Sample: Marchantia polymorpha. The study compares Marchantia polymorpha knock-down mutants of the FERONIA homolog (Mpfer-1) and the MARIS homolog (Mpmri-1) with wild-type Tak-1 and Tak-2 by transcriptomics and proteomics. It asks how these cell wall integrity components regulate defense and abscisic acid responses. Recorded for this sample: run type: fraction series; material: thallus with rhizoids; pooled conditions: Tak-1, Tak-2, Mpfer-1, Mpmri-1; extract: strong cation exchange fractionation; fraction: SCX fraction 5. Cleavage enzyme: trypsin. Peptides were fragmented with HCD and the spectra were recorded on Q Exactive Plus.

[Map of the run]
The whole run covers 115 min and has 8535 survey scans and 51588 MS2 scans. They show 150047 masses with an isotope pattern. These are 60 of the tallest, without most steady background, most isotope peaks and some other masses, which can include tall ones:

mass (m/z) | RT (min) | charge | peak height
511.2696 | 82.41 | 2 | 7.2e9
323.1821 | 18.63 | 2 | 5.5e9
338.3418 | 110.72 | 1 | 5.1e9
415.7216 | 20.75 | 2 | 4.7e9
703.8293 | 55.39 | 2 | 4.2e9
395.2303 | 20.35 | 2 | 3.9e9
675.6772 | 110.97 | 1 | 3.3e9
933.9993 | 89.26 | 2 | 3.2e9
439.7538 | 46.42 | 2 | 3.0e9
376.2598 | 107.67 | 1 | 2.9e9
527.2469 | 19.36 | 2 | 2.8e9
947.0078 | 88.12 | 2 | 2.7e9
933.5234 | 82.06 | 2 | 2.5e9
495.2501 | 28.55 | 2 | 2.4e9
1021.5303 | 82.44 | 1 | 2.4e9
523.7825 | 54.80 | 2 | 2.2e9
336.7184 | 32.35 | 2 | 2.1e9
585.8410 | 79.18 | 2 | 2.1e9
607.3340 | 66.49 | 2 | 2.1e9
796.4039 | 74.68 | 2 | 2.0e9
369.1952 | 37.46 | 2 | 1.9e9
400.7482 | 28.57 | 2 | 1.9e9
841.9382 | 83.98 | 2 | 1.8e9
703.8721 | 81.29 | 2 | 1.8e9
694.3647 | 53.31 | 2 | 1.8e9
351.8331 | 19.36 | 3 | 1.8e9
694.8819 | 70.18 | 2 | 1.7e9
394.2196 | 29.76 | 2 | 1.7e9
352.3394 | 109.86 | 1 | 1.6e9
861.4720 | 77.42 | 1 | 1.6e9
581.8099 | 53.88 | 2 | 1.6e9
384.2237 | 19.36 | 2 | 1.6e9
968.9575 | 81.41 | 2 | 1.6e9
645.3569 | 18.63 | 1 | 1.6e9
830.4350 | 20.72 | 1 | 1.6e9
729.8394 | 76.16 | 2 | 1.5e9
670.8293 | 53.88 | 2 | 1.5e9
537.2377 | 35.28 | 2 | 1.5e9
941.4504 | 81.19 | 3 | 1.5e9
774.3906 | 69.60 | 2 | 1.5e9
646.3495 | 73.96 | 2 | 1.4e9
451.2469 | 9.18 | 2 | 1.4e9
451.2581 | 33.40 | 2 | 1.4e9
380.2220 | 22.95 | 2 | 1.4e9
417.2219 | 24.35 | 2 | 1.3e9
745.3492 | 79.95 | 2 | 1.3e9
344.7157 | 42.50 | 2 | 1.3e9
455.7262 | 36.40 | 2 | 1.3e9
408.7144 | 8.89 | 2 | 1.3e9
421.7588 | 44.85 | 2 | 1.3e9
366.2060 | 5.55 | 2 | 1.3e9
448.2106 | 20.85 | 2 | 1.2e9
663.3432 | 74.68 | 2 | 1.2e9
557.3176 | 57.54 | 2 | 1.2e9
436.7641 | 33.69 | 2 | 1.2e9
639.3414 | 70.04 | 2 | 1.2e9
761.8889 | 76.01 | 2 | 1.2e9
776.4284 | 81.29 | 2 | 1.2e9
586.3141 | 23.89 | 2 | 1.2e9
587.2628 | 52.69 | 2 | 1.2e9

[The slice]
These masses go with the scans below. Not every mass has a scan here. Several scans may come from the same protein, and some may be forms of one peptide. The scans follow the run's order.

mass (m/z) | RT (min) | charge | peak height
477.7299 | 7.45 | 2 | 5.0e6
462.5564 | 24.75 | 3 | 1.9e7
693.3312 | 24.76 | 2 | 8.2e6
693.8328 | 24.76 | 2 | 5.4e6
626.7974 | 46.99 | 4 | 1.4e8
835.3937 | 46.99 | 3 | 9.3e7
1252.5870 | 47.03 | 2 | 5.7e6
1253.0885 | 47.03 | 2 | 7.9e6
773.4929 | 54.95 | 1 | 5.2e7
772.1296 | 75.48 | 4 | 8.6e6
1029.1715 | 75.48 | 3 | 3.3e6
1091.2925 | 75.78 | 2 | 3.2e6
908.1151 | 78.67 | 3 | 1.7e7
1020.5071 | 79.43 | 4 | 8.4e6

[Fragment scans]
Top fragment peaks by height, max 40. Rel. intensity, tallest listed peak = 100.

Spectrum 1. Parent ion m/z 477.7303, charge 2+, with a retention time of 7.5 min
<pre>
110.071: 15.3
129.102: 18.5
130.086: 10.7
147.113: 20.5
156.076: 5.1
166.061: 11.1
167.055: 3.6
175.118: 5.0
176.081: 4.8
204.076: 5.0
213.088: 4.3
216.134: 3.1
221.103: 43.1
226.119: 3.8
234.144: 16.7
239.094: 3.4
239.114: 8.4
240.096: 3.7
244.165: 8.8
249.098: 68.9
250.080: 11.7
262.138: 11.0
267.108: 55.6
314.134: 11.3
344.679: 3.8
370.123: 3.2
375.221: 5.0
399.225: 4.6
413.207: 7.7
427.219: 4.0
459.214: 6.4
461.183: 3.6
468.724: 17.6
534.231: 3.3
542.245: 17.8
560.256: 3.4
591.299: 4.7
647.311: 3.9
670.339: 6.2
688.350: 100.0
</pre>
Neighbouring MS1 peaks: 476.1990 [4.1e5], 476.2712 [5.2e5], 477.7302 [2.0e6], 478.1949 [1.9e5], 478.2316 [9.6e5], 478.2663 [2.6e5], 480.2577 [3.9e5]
Peptide call: EHPDTLDK
Confidence in the match: 99%
Other contenders: none
Labelled peaks: 147.113 = y1 | 262.138 = y2 | 375.221 = y3 | 591.299 = y5 | 688.350 = y6 | 344.679 = y6 2+ | 413.207 = y7 2+ | 267.108 = b2 | 240.096 = b4 2+ | 129.102 = y1-H2O | 130.086 = y1-NH3 | 670.339 = y6-H2O | 249.098 = b2-H2O | 461.183 = b4-H2O | 239.114 = a2 | 468.724 = precursor-H2O 2+ | 213.088 = internal-PD | 314.134 = internal-PDT | 427.219 = internal-PDTL | 542.245 = internal-PDTLD | 110.071 = immonium H

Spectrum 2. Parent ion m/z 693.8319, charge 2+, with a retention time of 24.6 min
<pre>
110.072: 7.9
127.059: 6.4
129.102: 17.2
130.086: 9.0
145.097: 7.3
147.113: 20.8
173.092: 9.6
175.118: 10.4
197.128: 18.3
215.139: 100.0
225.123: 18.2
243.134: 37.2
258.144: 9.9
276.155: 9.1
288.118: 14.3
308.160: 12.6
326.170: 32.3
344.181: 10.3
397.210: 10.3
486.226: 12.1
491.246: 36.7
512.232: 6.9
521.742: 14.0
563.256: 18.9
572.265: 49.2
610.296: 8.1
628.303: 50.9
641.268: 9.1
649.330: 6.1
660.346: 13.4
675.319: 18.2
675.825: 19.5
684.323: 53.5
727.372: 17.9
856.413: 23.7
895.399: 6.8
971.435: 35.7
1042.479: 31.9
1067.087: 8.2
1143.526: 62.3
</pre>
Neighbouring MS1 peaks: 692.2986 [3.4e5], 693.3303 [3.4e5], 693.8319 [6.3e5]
Peptide call: ELTADEVHSQEK picked at isotope +1
Confidence in the match: 99%
Other contenders: none
Labelled peaks: 147.113 = y1 | 276.155 = y2 | 491.246 = y4 | 628.303 = y5 | 727.372 = y6 | 856.413 = y7 | 971.435 = y8 | 486.226 = y8 2+ | 1042.479 = y9 | 521.742 = y9 2+ | 1143.526 = y10 | 572.265 = y10 2+ | 243.134 = b2 | 344.181 = b3 | 129.102 = y1-H2O | 130.086 = y1-NH3 | 258.144 = y2-H2O | 610.296 = y5-H2O | 563.256 = y10-H2O 2+ | 225.123 = b2-H2O | 326.170 = b3-H2O | 397.210 = b4-H2O | 512.232 = b5-H2O | 215.139 = a2 | 684.323 = precursor-H2O 2+ | 145.097 = internal-TA-CO | 173.092 = internal-TA | 288.118 = internal-TAD | 110.072 = immonium H

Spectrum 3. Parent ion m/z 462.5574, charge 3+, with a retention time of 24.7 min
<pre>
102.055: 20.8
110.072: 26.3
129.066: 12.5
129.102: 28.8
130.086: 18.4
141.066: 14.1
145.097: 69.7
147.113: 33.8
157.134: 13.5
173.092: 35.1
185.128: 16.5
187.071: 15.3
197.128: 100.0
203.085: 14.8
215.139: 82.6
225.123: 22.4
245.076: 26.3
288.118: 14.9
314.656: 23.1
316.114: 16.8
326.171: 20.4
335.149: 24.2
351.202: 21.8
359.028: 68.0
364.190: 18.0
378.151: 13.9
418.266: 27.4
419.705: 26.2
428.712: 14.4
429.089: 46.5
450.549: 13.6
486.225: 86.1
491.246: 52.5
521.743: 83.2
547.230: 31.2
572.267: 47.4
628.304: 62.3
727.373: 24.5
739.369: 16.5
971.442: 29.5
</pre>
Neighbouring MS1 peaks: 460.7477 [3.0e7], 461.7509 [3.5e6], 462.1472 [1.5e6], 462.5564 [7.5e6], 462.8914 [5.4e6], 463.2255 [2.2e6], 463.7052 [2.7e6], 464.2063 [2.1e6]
Peptide call: ELTADEVHSQEK
Confidence in the match: 99%
Other contenders: none
Labelled peaks: 147.113 = y1 | 491.246 = y4 | 628.304 = y5 | 314.656 = y5 2+ | 727.373 = y6 | 364.190 = y6 2+ | 428.712 = y7 2+ | 971.442 = y8 | 486.225 = y8 2+ | 521.743 = y9 2+ | 572.267 = y10 2+ | 129.102 = y1-H2O | 130.086 = y1-NH3 | 419.705 = y7-H2O 2+ | 225.123 = b2-H2O | 326.171 = b3-H2O | 102.055 = a1 | 215.139 = a2 | 145.097 = internal-TA-CO | 173.092 = internal-TA | 187.071 = internal-AD | 245.076 = internal-DE | 288.118 = internal-TAD | 316.114 = internal-ADE | 110.072 = immonium H

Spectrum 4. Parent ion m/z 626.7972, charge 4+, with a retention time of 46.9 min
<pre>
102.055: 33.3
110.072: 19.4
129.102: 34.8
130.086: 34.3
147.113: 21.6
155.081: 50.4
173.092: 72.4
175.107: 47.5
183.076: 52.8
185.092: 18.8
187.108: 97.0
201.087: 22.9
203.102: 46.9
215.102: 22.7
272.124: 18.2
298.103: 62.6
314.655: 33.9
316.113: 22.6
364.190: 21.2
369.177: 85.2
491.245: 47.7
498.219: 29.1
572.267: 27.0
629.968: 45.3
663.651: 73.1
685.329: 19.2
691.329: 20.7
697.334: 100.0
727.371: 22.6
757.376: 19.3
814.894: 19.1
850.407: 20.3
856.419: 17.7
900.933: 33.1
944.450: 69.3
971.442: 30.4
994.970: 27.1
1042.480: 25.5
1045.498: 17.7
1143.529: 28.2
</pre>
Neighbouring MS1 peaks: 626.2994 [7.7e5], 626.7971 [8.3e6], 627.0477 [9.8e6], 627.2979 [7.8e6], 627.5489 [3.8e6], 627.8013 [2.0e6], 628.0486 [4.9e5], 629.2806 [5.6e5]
Relative to scan 3, the neutral mass is about 1118.51 Da heavier. Shared peaks include that scan's y1, y4, y5 2+, y6, y6 2+, y8 and y10 2+. Moved by the same mass, divided by the ion's charge: that scan's y8 2+ to 1045.498 (y19 2+ here).
Peptide call: EADVTTSTADKELTADEVHSQEK
Confidence in the match: 99%
Other contenders: none
Labelled peaks: 147.113 = y1 | 491.245 = y4 | 314.655 = y5 2+ | 727.371 = y6 | 364.190 = y6 2+ | 856.419 = y7 | 971.442 = y8 | 1042.480 = y9 | 1143.529 = y10 | 572.267 = y10 2+ | 757.376 = y13 2+ | 814.894 = y14 2+ | 850.407 = y15 2+ | 900.933 = y16 2+ | 944.450 = y17 2+ | 629.968 = y17 3+ | 994.970 = y18 2+ | 663.651 = y18 3+ | 1045.498 = y19 2+ | 697.334 = y19 3+ | 201.087 = b2 | 316.113 = b3 | 129.102 = y1-H2O | 130.086 = y1-NH3 | 183.076 = b2-H2O | 298.103 = b3-H2O | 498.219 = b5-H2O | 102.055 = a1 | 173.092 = a2 | 175.107 = internal-TT-CO | 185.092 = internal-TT-H2O | 187.108 = internal-DV-CO | 203.102 = internal-TT | 215.102 = internal-DV | 110.072 = immonium H

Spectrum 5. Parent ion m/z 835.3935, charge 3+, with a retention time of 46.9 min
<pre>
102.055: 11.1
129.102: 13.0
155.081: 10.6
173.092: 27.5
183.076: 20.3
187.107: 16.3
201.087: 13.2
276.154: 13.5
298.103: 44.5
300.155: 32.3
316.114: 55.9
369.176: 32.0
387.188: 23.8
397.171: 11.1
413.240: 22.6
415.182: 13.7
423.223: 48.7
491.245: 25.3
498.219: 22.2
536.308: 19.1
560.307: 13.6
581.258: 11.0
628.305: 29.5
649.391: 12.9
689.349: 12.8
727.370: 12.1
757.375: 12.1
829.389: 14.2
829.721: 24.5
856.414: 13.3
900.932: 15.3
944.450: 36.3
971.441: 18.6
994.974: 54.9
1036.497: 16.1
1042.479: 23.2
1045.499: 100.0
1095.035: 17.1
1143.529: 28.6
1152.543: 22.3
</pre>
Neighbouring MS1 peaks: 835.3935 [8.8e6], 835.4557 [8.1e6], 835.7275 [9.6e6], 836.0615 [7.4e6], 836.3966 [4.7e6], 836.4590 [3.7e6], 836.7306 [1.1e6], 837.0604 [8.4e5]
The same neutral mass as scan 4, at another charge and at about the same time. Recurring here: that scan's y8, y9, y10, y13 2+, y16 2+, y17 2+, y18 2+ and y19 2+.
Peptide call: EADVTTSTADKELTADEVHSQEK
Confidence in the match: 99%
Other contenders: none
Labelled peaks: 276.154 = y2 | 491.245 = y4 | 628.305 = y5 | 727.370 = y6 | 856.414 = y7 | 971.441 = y8 | 1042.479 = y9 | 1143.529 = y10 | 757.375 = y13 2+ | 900.932 = y16 2+ | 944.450 = y17 2+ | 994.974 = y18 2+ | 1045.499 = y19 2+ | 1095.035 = y20 2+ | 1152.543 = y21 2+ | 201.087 = b2 | 316.114 = b3 | 415.182 = b4 | 129.102 = y1-H2O | 387.188 = y3-NH3 | 1036.497 = y19-H2O 2+ | 183.076 = b2-H2O | 298.103 = b3-H2O | 397.171 = b4-H2O | 498.219 = b5-H2O | 102.055 = a1 | 173.092 = a2 | 829.389 = precursor-H2O 3+ | 829.721 = precursor-NH3 3+

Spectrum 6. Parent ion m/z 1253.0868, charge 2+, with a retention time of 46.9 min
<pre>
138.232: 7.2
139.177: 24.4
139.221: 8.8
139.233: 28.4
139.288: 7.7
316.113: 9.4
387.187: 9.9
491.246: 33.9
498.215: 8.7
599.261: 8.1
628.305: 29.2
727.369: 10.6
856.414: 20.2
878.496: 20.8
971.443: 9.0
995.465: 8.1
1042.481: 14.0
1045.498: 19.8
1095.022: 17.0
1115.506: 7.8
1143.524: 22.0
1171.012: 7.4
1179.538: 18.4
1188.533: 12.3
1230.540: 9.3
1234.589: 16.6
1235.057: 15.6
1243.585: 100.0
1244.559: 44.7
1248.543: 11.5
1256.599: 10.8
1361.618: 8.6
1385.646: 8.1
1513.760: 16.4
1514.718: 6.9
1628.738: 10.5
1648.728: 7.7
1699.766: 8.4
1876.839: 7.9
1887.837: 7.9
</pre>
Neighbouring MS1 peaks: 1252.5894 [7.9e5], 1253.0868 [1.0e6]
Peptide call: EADVTTSTADKELTADEVHSQEK picked at isotope +1
Confidence in the match: 99%
Other contenders: none
Labelled peaks: 491.246 = y4 | 628.305 = y5 | 727.369 = y6 | 856.414 = y7 | 971.443 = y8 | 1042.481 = y9 | 1143.524 = y10 | 1256.599 = y11 | 1385.646 = y12 | 1513.760 = y13 | 1045.498 = y19 2+ | 1095.022 = y20 2+ | 316.113 = b3 | 1248.543 = b12 | 1361.618 = b13 | 1648.728 = b16 | 1876.839 = b18 | 1179.538 = b22 2+ | 387.187 = y3-NH3 | 498.215 = b5-H2O | 599.261 = b6-H2O | 1230.540 = b12-H2O | 1171.012 = b22-NH3 2+ | 1243.585 = precursor-H2O 2+

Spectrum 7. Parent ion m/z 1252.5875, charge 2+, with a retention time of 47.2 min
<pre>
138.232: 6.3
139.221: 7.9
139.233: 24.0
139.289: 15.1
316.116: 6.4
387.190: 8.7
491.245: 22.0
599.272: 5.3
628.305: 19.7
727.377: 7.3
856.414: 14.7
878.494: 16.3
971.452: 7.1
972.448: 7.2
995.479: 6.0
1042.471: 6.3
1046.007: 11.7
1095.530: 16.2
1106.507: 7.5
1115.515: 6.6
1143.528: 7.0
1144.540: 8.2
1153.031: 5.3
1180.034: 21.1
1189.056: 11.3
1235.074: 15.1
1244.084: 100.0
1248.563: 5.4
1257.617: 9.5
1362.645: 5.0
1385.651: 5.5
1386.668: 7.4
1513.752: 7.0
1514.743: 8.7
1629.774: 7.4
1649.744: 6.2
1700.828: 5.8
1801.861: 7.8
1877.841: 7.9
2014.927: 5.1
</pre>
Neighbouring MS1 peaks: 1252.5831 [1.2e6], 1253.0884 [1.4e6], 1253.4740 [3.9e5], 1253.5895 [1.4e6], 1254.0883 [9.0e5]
Same neutral mass as scan 4, at another charge and at about the same time. Shared peaks include scan 4's b3, y4, y6, y7, y8, y9 and y10.
Peptide call: EADVTTSTADKELTADEVHSQEK
Confidence in the match: 99%
Other contenders: none
Labelled peaks: 491.245 = y4 | 628.305 = y5 | 727.377 = y6 | 856.414 = y7 | 971.452 = y8 | 1042.471 = y9 | 1143.528 = y10 | 1385.651 = y12 | 1513.752 = y13 | 316.116 = b3 | 1248.563 = b12 | 387.190 = y3-NH3 | 599.272 = b6-H2O | 1106.507 = b21-NH3 2+ | 1244.084 = precursor-NH3 2+ | 972.448 = y8 13C | 1144.540 = y10 13C | 1514.743 = y13 13C

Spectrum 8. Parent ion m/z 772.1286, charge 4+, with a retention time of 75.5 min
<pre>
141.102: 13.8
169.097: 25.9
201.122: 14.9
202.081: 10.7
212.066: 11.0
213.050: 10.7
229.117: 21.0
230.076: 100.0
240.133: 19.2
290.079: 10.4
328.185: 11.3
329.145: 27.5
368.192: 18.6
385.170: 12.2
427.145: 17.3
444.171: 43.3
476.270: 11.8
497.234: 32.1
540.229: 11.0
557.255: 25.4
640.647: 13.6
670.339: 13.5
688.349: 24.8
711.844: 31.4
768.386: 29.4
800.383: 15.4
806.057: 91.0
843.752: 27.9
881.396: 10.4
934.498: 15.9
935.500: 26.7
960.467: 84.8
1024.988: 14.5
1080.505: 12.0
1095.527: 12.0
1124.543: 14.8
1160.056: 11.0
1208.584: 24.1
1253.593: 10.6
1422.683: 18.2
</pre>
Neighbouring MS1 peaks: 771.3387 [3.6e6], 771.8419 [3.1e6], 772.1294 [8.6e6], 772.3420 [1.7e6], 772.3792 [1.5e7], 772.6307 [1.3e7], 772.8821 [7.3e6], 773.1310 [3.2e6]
Peptide call: DNVDILPAAQEPTADLPQDKEHPDTLDK
Confidence in the match: 90%
Other contenders: none
Labelled peaks: 476.270 = y4 | 688.349 = y6 | 1422.683 = y12 | 711.844 = y12 2+ | 768.386 = y13 2+ | 960.467 = y17 2+ | 640.647 = y17 3+ | 1024.988 = y18 2+ | 1124.543 = y20 2+ | 1160.056 = y21 2+ | 1208.584 = y22 2+ | 806.057 = y22 3+ | 843.752 = y23 3+ | 230.076 = b2 | 329.145 = b3 | 444.171 = b4 | 557.255 = b5 | 670.339 = b6 | 1080.505 = y19-NH3 2+ | 212.066 = b2-H2O | 213.050 = b2-NH3 | 427.145 = b4-NH3 | 540.229 = b5-NH3 | 202.081 = a2 | 141.102 = internal-PA-CO | 169.097 = internal-PA | 201.122 = internal-DI-CO | 229.117 = internal-DI | 240.133 = internal-PAA | 328.185 = internal-VDI | 368.192 = internal-PAAQ | 385.170 = internal-PTAD | 497.234 = internal-PAAQE

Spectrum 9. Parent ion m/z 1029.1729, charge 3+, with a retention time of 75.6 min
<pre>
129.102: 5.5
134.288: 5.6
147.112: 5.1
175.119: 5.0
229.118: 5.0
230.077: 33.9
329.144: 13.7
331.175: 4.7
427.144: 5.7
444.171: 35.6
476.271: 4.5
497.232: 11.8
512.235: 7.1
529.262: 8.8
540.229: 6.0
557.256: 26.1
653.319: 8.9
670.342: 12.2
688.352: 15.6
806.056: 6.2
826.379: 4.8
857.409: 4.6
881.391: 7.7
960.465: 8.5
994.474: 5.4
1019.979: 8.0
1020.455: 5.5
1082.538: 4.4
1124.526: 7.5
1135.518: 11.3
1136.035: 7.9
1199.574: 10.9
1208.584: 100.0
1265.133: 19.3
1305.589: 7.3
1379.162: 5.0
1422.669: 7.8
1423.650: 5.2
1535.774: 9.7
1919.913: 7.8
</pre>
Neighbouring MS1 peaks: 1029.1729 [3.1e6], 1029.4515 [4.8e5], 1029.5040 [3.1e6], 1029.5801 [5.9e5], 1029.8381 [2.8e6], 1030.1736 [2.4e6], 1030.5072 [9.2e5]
The same neutral mass as scan 8, at another charge and at about the same time. Recurring here: scan 8's b5, b6, y4, y6, y12, y17 2+, y20 2+ and y22 2+.
Peptide call: DNVDILPAAQEPTADLPQDKEHPDTLDK
Confidence in the match: 90%
Other contenders: none
Labelled peaks: 147.112 = y1 | 476.271 = y4 | 688.352 = y6 | 1082.538 = y9 | 1422.669 = y12 | 1535.774 = y13 | 1919.913 = y17 | 960.465 = y17 2+ | 1124.526 = y20 2+ | 1208.584 = y22 2+ | 1265.133 = y23 2+ | 1379.162 = y25 2+ | 230.077 = b2 | 329.144 = b3 | 444.171 = b4 | 557.256 = b5 | 670.342 = b6 | 1199.574 = b22 2+ | 129.102 = y1-H2O | 427.144 = b4-NH3 | 540.229 = b5-NH3 | 653.319 = b6-NH3 | 529.262 = a5 | 229.118 = internal-DI | 497.232 = internal-PAAQE

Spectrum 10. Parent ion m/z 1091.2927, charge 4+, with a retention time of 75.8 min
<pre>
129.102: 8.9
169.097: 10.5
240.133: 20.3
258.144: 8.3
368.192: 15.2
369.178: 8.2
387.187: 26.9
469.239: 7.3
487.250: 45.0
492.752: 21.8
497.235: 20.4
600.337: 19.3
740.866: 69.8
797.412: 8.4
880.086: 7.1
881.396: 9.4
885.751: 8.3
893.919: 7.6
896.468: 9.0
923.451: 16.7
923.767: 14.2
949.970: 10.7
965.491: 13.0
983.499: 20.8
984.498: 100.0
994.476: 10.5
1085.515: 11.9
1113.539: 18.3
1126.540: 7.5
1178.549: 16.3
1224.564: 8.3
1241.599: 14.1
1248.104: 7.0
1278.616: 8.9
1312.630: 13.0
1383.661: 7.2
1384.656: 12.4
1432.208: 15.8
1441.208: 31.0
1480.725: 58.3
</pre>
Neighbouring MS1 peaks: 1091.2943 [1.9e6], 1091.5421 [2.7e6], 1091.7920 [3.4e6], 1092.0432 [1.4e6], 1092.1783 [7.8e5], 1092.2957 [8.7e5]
Peptide call: EKEPEVIASPPTPAEQHNEKDNVDILPAAQEPTADLPQDK picked at isotope +1
Confidence in the match: 90%
Other contenders: none
Labelled peaks: 487.250 = y4 | 600.337 = y5 | 984.498 = y9 | 492.752 = y9 2+ | 1113.539 = y10 | 1241.599 = y11 | 1312.630 = y12 | 1383.661 = y13 | 1480.725 = y14 | 740.866 = y14 2+ | 797.412 = y15 2+ | 258.144 = b2 | 387.187 = b3 | 896.468 = b8 | 983.499 = b9 | 885.751 = b24 3+ | 1384.656 = b25 2+ | 923.451 = b25 3+ | 1441.208 = b26 2+ | 1126.540 = b31 3+ | 129.102 = y1-H2O | 469.239 = y4-H2O | 1224.564 = y11-NH3 | 240.133 = b2-H2O | 369.178 = b3-H2O | 965.491 = b9-H2O | 1432.208 = b26-H2O 2+ | 169.097 = internal-PA | 368.192 = internal-PAAQ | 497.235 = internal-PAAQE

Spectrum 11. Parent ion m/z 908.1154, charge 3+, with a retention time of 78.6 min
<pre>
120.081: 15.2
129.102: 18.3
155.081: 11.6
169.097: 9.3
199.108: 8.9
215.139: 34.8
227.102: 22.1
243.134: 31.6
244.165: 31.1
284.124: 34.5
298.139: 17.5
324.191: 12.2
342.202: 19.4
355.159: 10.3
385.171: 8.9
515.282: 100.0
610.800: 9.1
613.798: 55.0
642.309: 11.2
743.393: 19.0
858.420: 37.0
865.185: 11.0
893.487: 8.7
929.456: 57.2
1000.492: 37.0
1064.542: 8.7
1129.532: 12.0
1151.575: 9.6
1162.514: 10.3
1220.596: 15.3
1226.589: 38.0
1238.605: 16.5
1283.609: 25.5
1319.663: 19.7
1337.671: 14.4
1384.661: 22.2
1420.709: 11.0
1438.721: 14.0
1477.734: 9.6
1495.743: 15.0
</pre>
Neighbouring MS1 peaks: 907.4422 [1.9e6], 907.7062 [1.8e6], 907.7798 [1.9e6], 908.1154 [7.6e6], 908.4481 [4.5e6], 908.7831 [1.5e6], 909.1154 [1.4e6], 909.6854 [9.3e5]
Peptide call: EIVFPAHVEESVTGPEAADEVPSSPK picked at isotope +1
Confidence in the match: 99%
Other contenders: none
Labelled peaks: 244.165 = y2 | 515.282 = y5 | 743.393 = y7 | 858.420 = y8 | 929.456 = y9 | 1000.492 = y10 | 1129.532 = y11 | 1226.589 = y12 | 613.798 = y12 2+ | 1283.609 = y13 | 642.309 = y13 2+ | 1384.661 = y14 | 243.134 = b2 | 342.202 = b3 | 893.487 = b8 | 1151.575 = b10 | 1238.605 = b11 | 1337.671 = b12 | 1438.721 = b13 | 1495.743 = b14 | 129.102 = y1-H2O | 324.191 = b3-H2O | 1220.596 = b11-H2O | 610.800 = b11-H2O 2+ | 1319.663 = b12-H2O | 1420.709 = b13-H2O | 1477.734 = b14-H2O | 215.139 = a2 | 155.081 = internal-GP | 169.097 = internal-PA | 199.108 = internal-PE-CO | 227.102 = internal-PE | 284.124 = internal-GPE | 298.139 = internal-PEA | 355.159 = internal-GPEA | 385.171 = internal-TGPE | 120.081 = immonium F

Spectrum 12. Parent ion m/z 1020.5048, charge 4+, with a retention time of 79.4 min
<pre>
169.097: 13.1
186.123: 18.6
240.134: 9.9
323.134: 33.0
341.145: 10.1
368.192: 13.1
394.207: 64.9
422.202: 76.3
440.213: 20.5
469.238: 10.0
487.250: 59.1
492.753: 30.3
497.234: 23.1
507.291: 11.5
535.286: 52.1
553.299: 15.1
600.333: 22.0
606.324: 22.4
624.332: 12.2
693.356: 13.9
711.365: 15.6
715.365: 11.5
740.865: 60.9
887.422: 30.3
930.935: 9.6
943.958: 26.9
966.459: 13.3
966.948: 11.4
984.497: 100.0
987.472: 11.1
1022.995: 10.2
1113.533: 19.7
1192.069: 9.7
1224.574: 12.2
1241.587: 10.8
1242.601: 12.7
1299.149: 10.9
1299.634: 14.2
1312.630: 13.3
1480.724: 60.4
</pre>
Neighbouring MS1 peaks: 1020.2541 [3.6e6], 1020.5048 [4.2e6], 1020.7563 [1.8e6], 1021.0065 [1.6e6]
Peptide call: EPNVIASPPTPAEQHDEKDTVDILPAAQEPTADLPQDK picked at isotope +2
Confidence in the match: 90%
Other contenders: none
Labelled peaks: 487.250 = y4 | 600.333 = y5 | 715.365 = y6 | 984.497 = y9 | 492.753 = y9 2+ | 1113.533 = y10 | 1241.587 = y11 | 1312.630 = y12 | 1480.724 = y14 | 740.865 = y14 2+ | 341.145 = b3 | 440.213 = b4 | 553.299 = b5 | 624.332 = b6 | 711.365 = b7 | 1242.601 = b23 2+ | 1299.149 = b24 2+ | 469.238 = y4-H2O | 1224.574 = y11-NH3 | 323.134 = b3-H2O | 422.202 = b4-H2O | 535.286 = b5-H2O | 606.324 = b6-H2O | 693.356 = b7-H2O | 169.097 = internal-PA | 240.134 = internal-PAA | 368.192 = internal-PAAQ | 497.234 = internal-PAAQE

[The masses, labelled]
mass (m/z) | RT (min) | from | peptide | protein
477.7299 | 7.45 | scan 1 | EHPDTLDK | Uncharacterized protein (A0A2R6WKH0)
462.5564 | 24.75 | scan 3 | ELTADEVHSQEK | Uncharacterized protein (A0A2R6WKH0)
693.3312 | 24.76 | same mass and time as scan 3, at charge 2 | ELTADEVHSQEK | Uncharacterized protein (A0A2R6WKH0)
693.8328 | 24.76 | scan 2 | ELTADEVHSQEK picked at isotope +1 | Uncharacterized protein (A0A2R6WKH0)
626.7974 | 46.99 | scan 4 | EADVTTSTADKELTADEVHSQEK | Uncharacterized protein (A0A2R6WKH0)
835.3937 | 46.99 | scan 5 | EADVTTSTADKELTADEVHSQEK | Uncharacterized protein (A0A2R6WKH0)
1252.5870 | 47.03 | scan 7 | EADVTTSTADKELTADEVHSQEK | Uncharacterized protein (A0A2R6WKH0)
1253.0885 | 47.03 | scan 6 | EADVTTSTADKELTADEVHSQEK picked at isotope +1 | Uncharacterized protein (A0A2R6WKH0)
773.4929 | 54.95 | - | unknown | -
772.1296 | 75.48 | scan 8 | DNVDILPAAQEPTADLPQDKEHPDTLDK | Uncharacterized protein (A0A2R6WKH0)
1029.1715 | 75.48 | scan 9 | DNVDILPAAQEPTADLPQDKEHPDTLDK | Uncharacterized protein (A0A2R6WKH0)
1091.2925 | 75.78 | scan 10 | EKEPEVIASPPTPAEQHNEKDNVDILPAAQEPTADLPQDK picked at isotope +1 | Uncharacterized protein (A0A2R6WKH0)
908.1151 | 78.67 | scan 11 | EIVFPAHVEESVTGPEAADEVPSSPK picked at isotope +1 | Uncharacterized protein (A0A2R6WKH0)
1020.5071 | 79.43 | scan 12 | EPNVIASPPTPAEQHDEKDTVDILPAAQEPTADLPQDK picked at isotope +2 | Uncharacterized protein (A0A2R6WKH0)

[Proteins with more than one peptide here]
- Scans 1, 2, 3, 4, 5, 6, 7, 8, 9, 10, 11 and 12: 7 peptides of Uncharacterized protein (MARPO_0081s0068, A0A2R6WKH0). These scans cover residues 2991-3038, 3149-3171, 3204-3241 and 3287-3312 of its 9934 residues.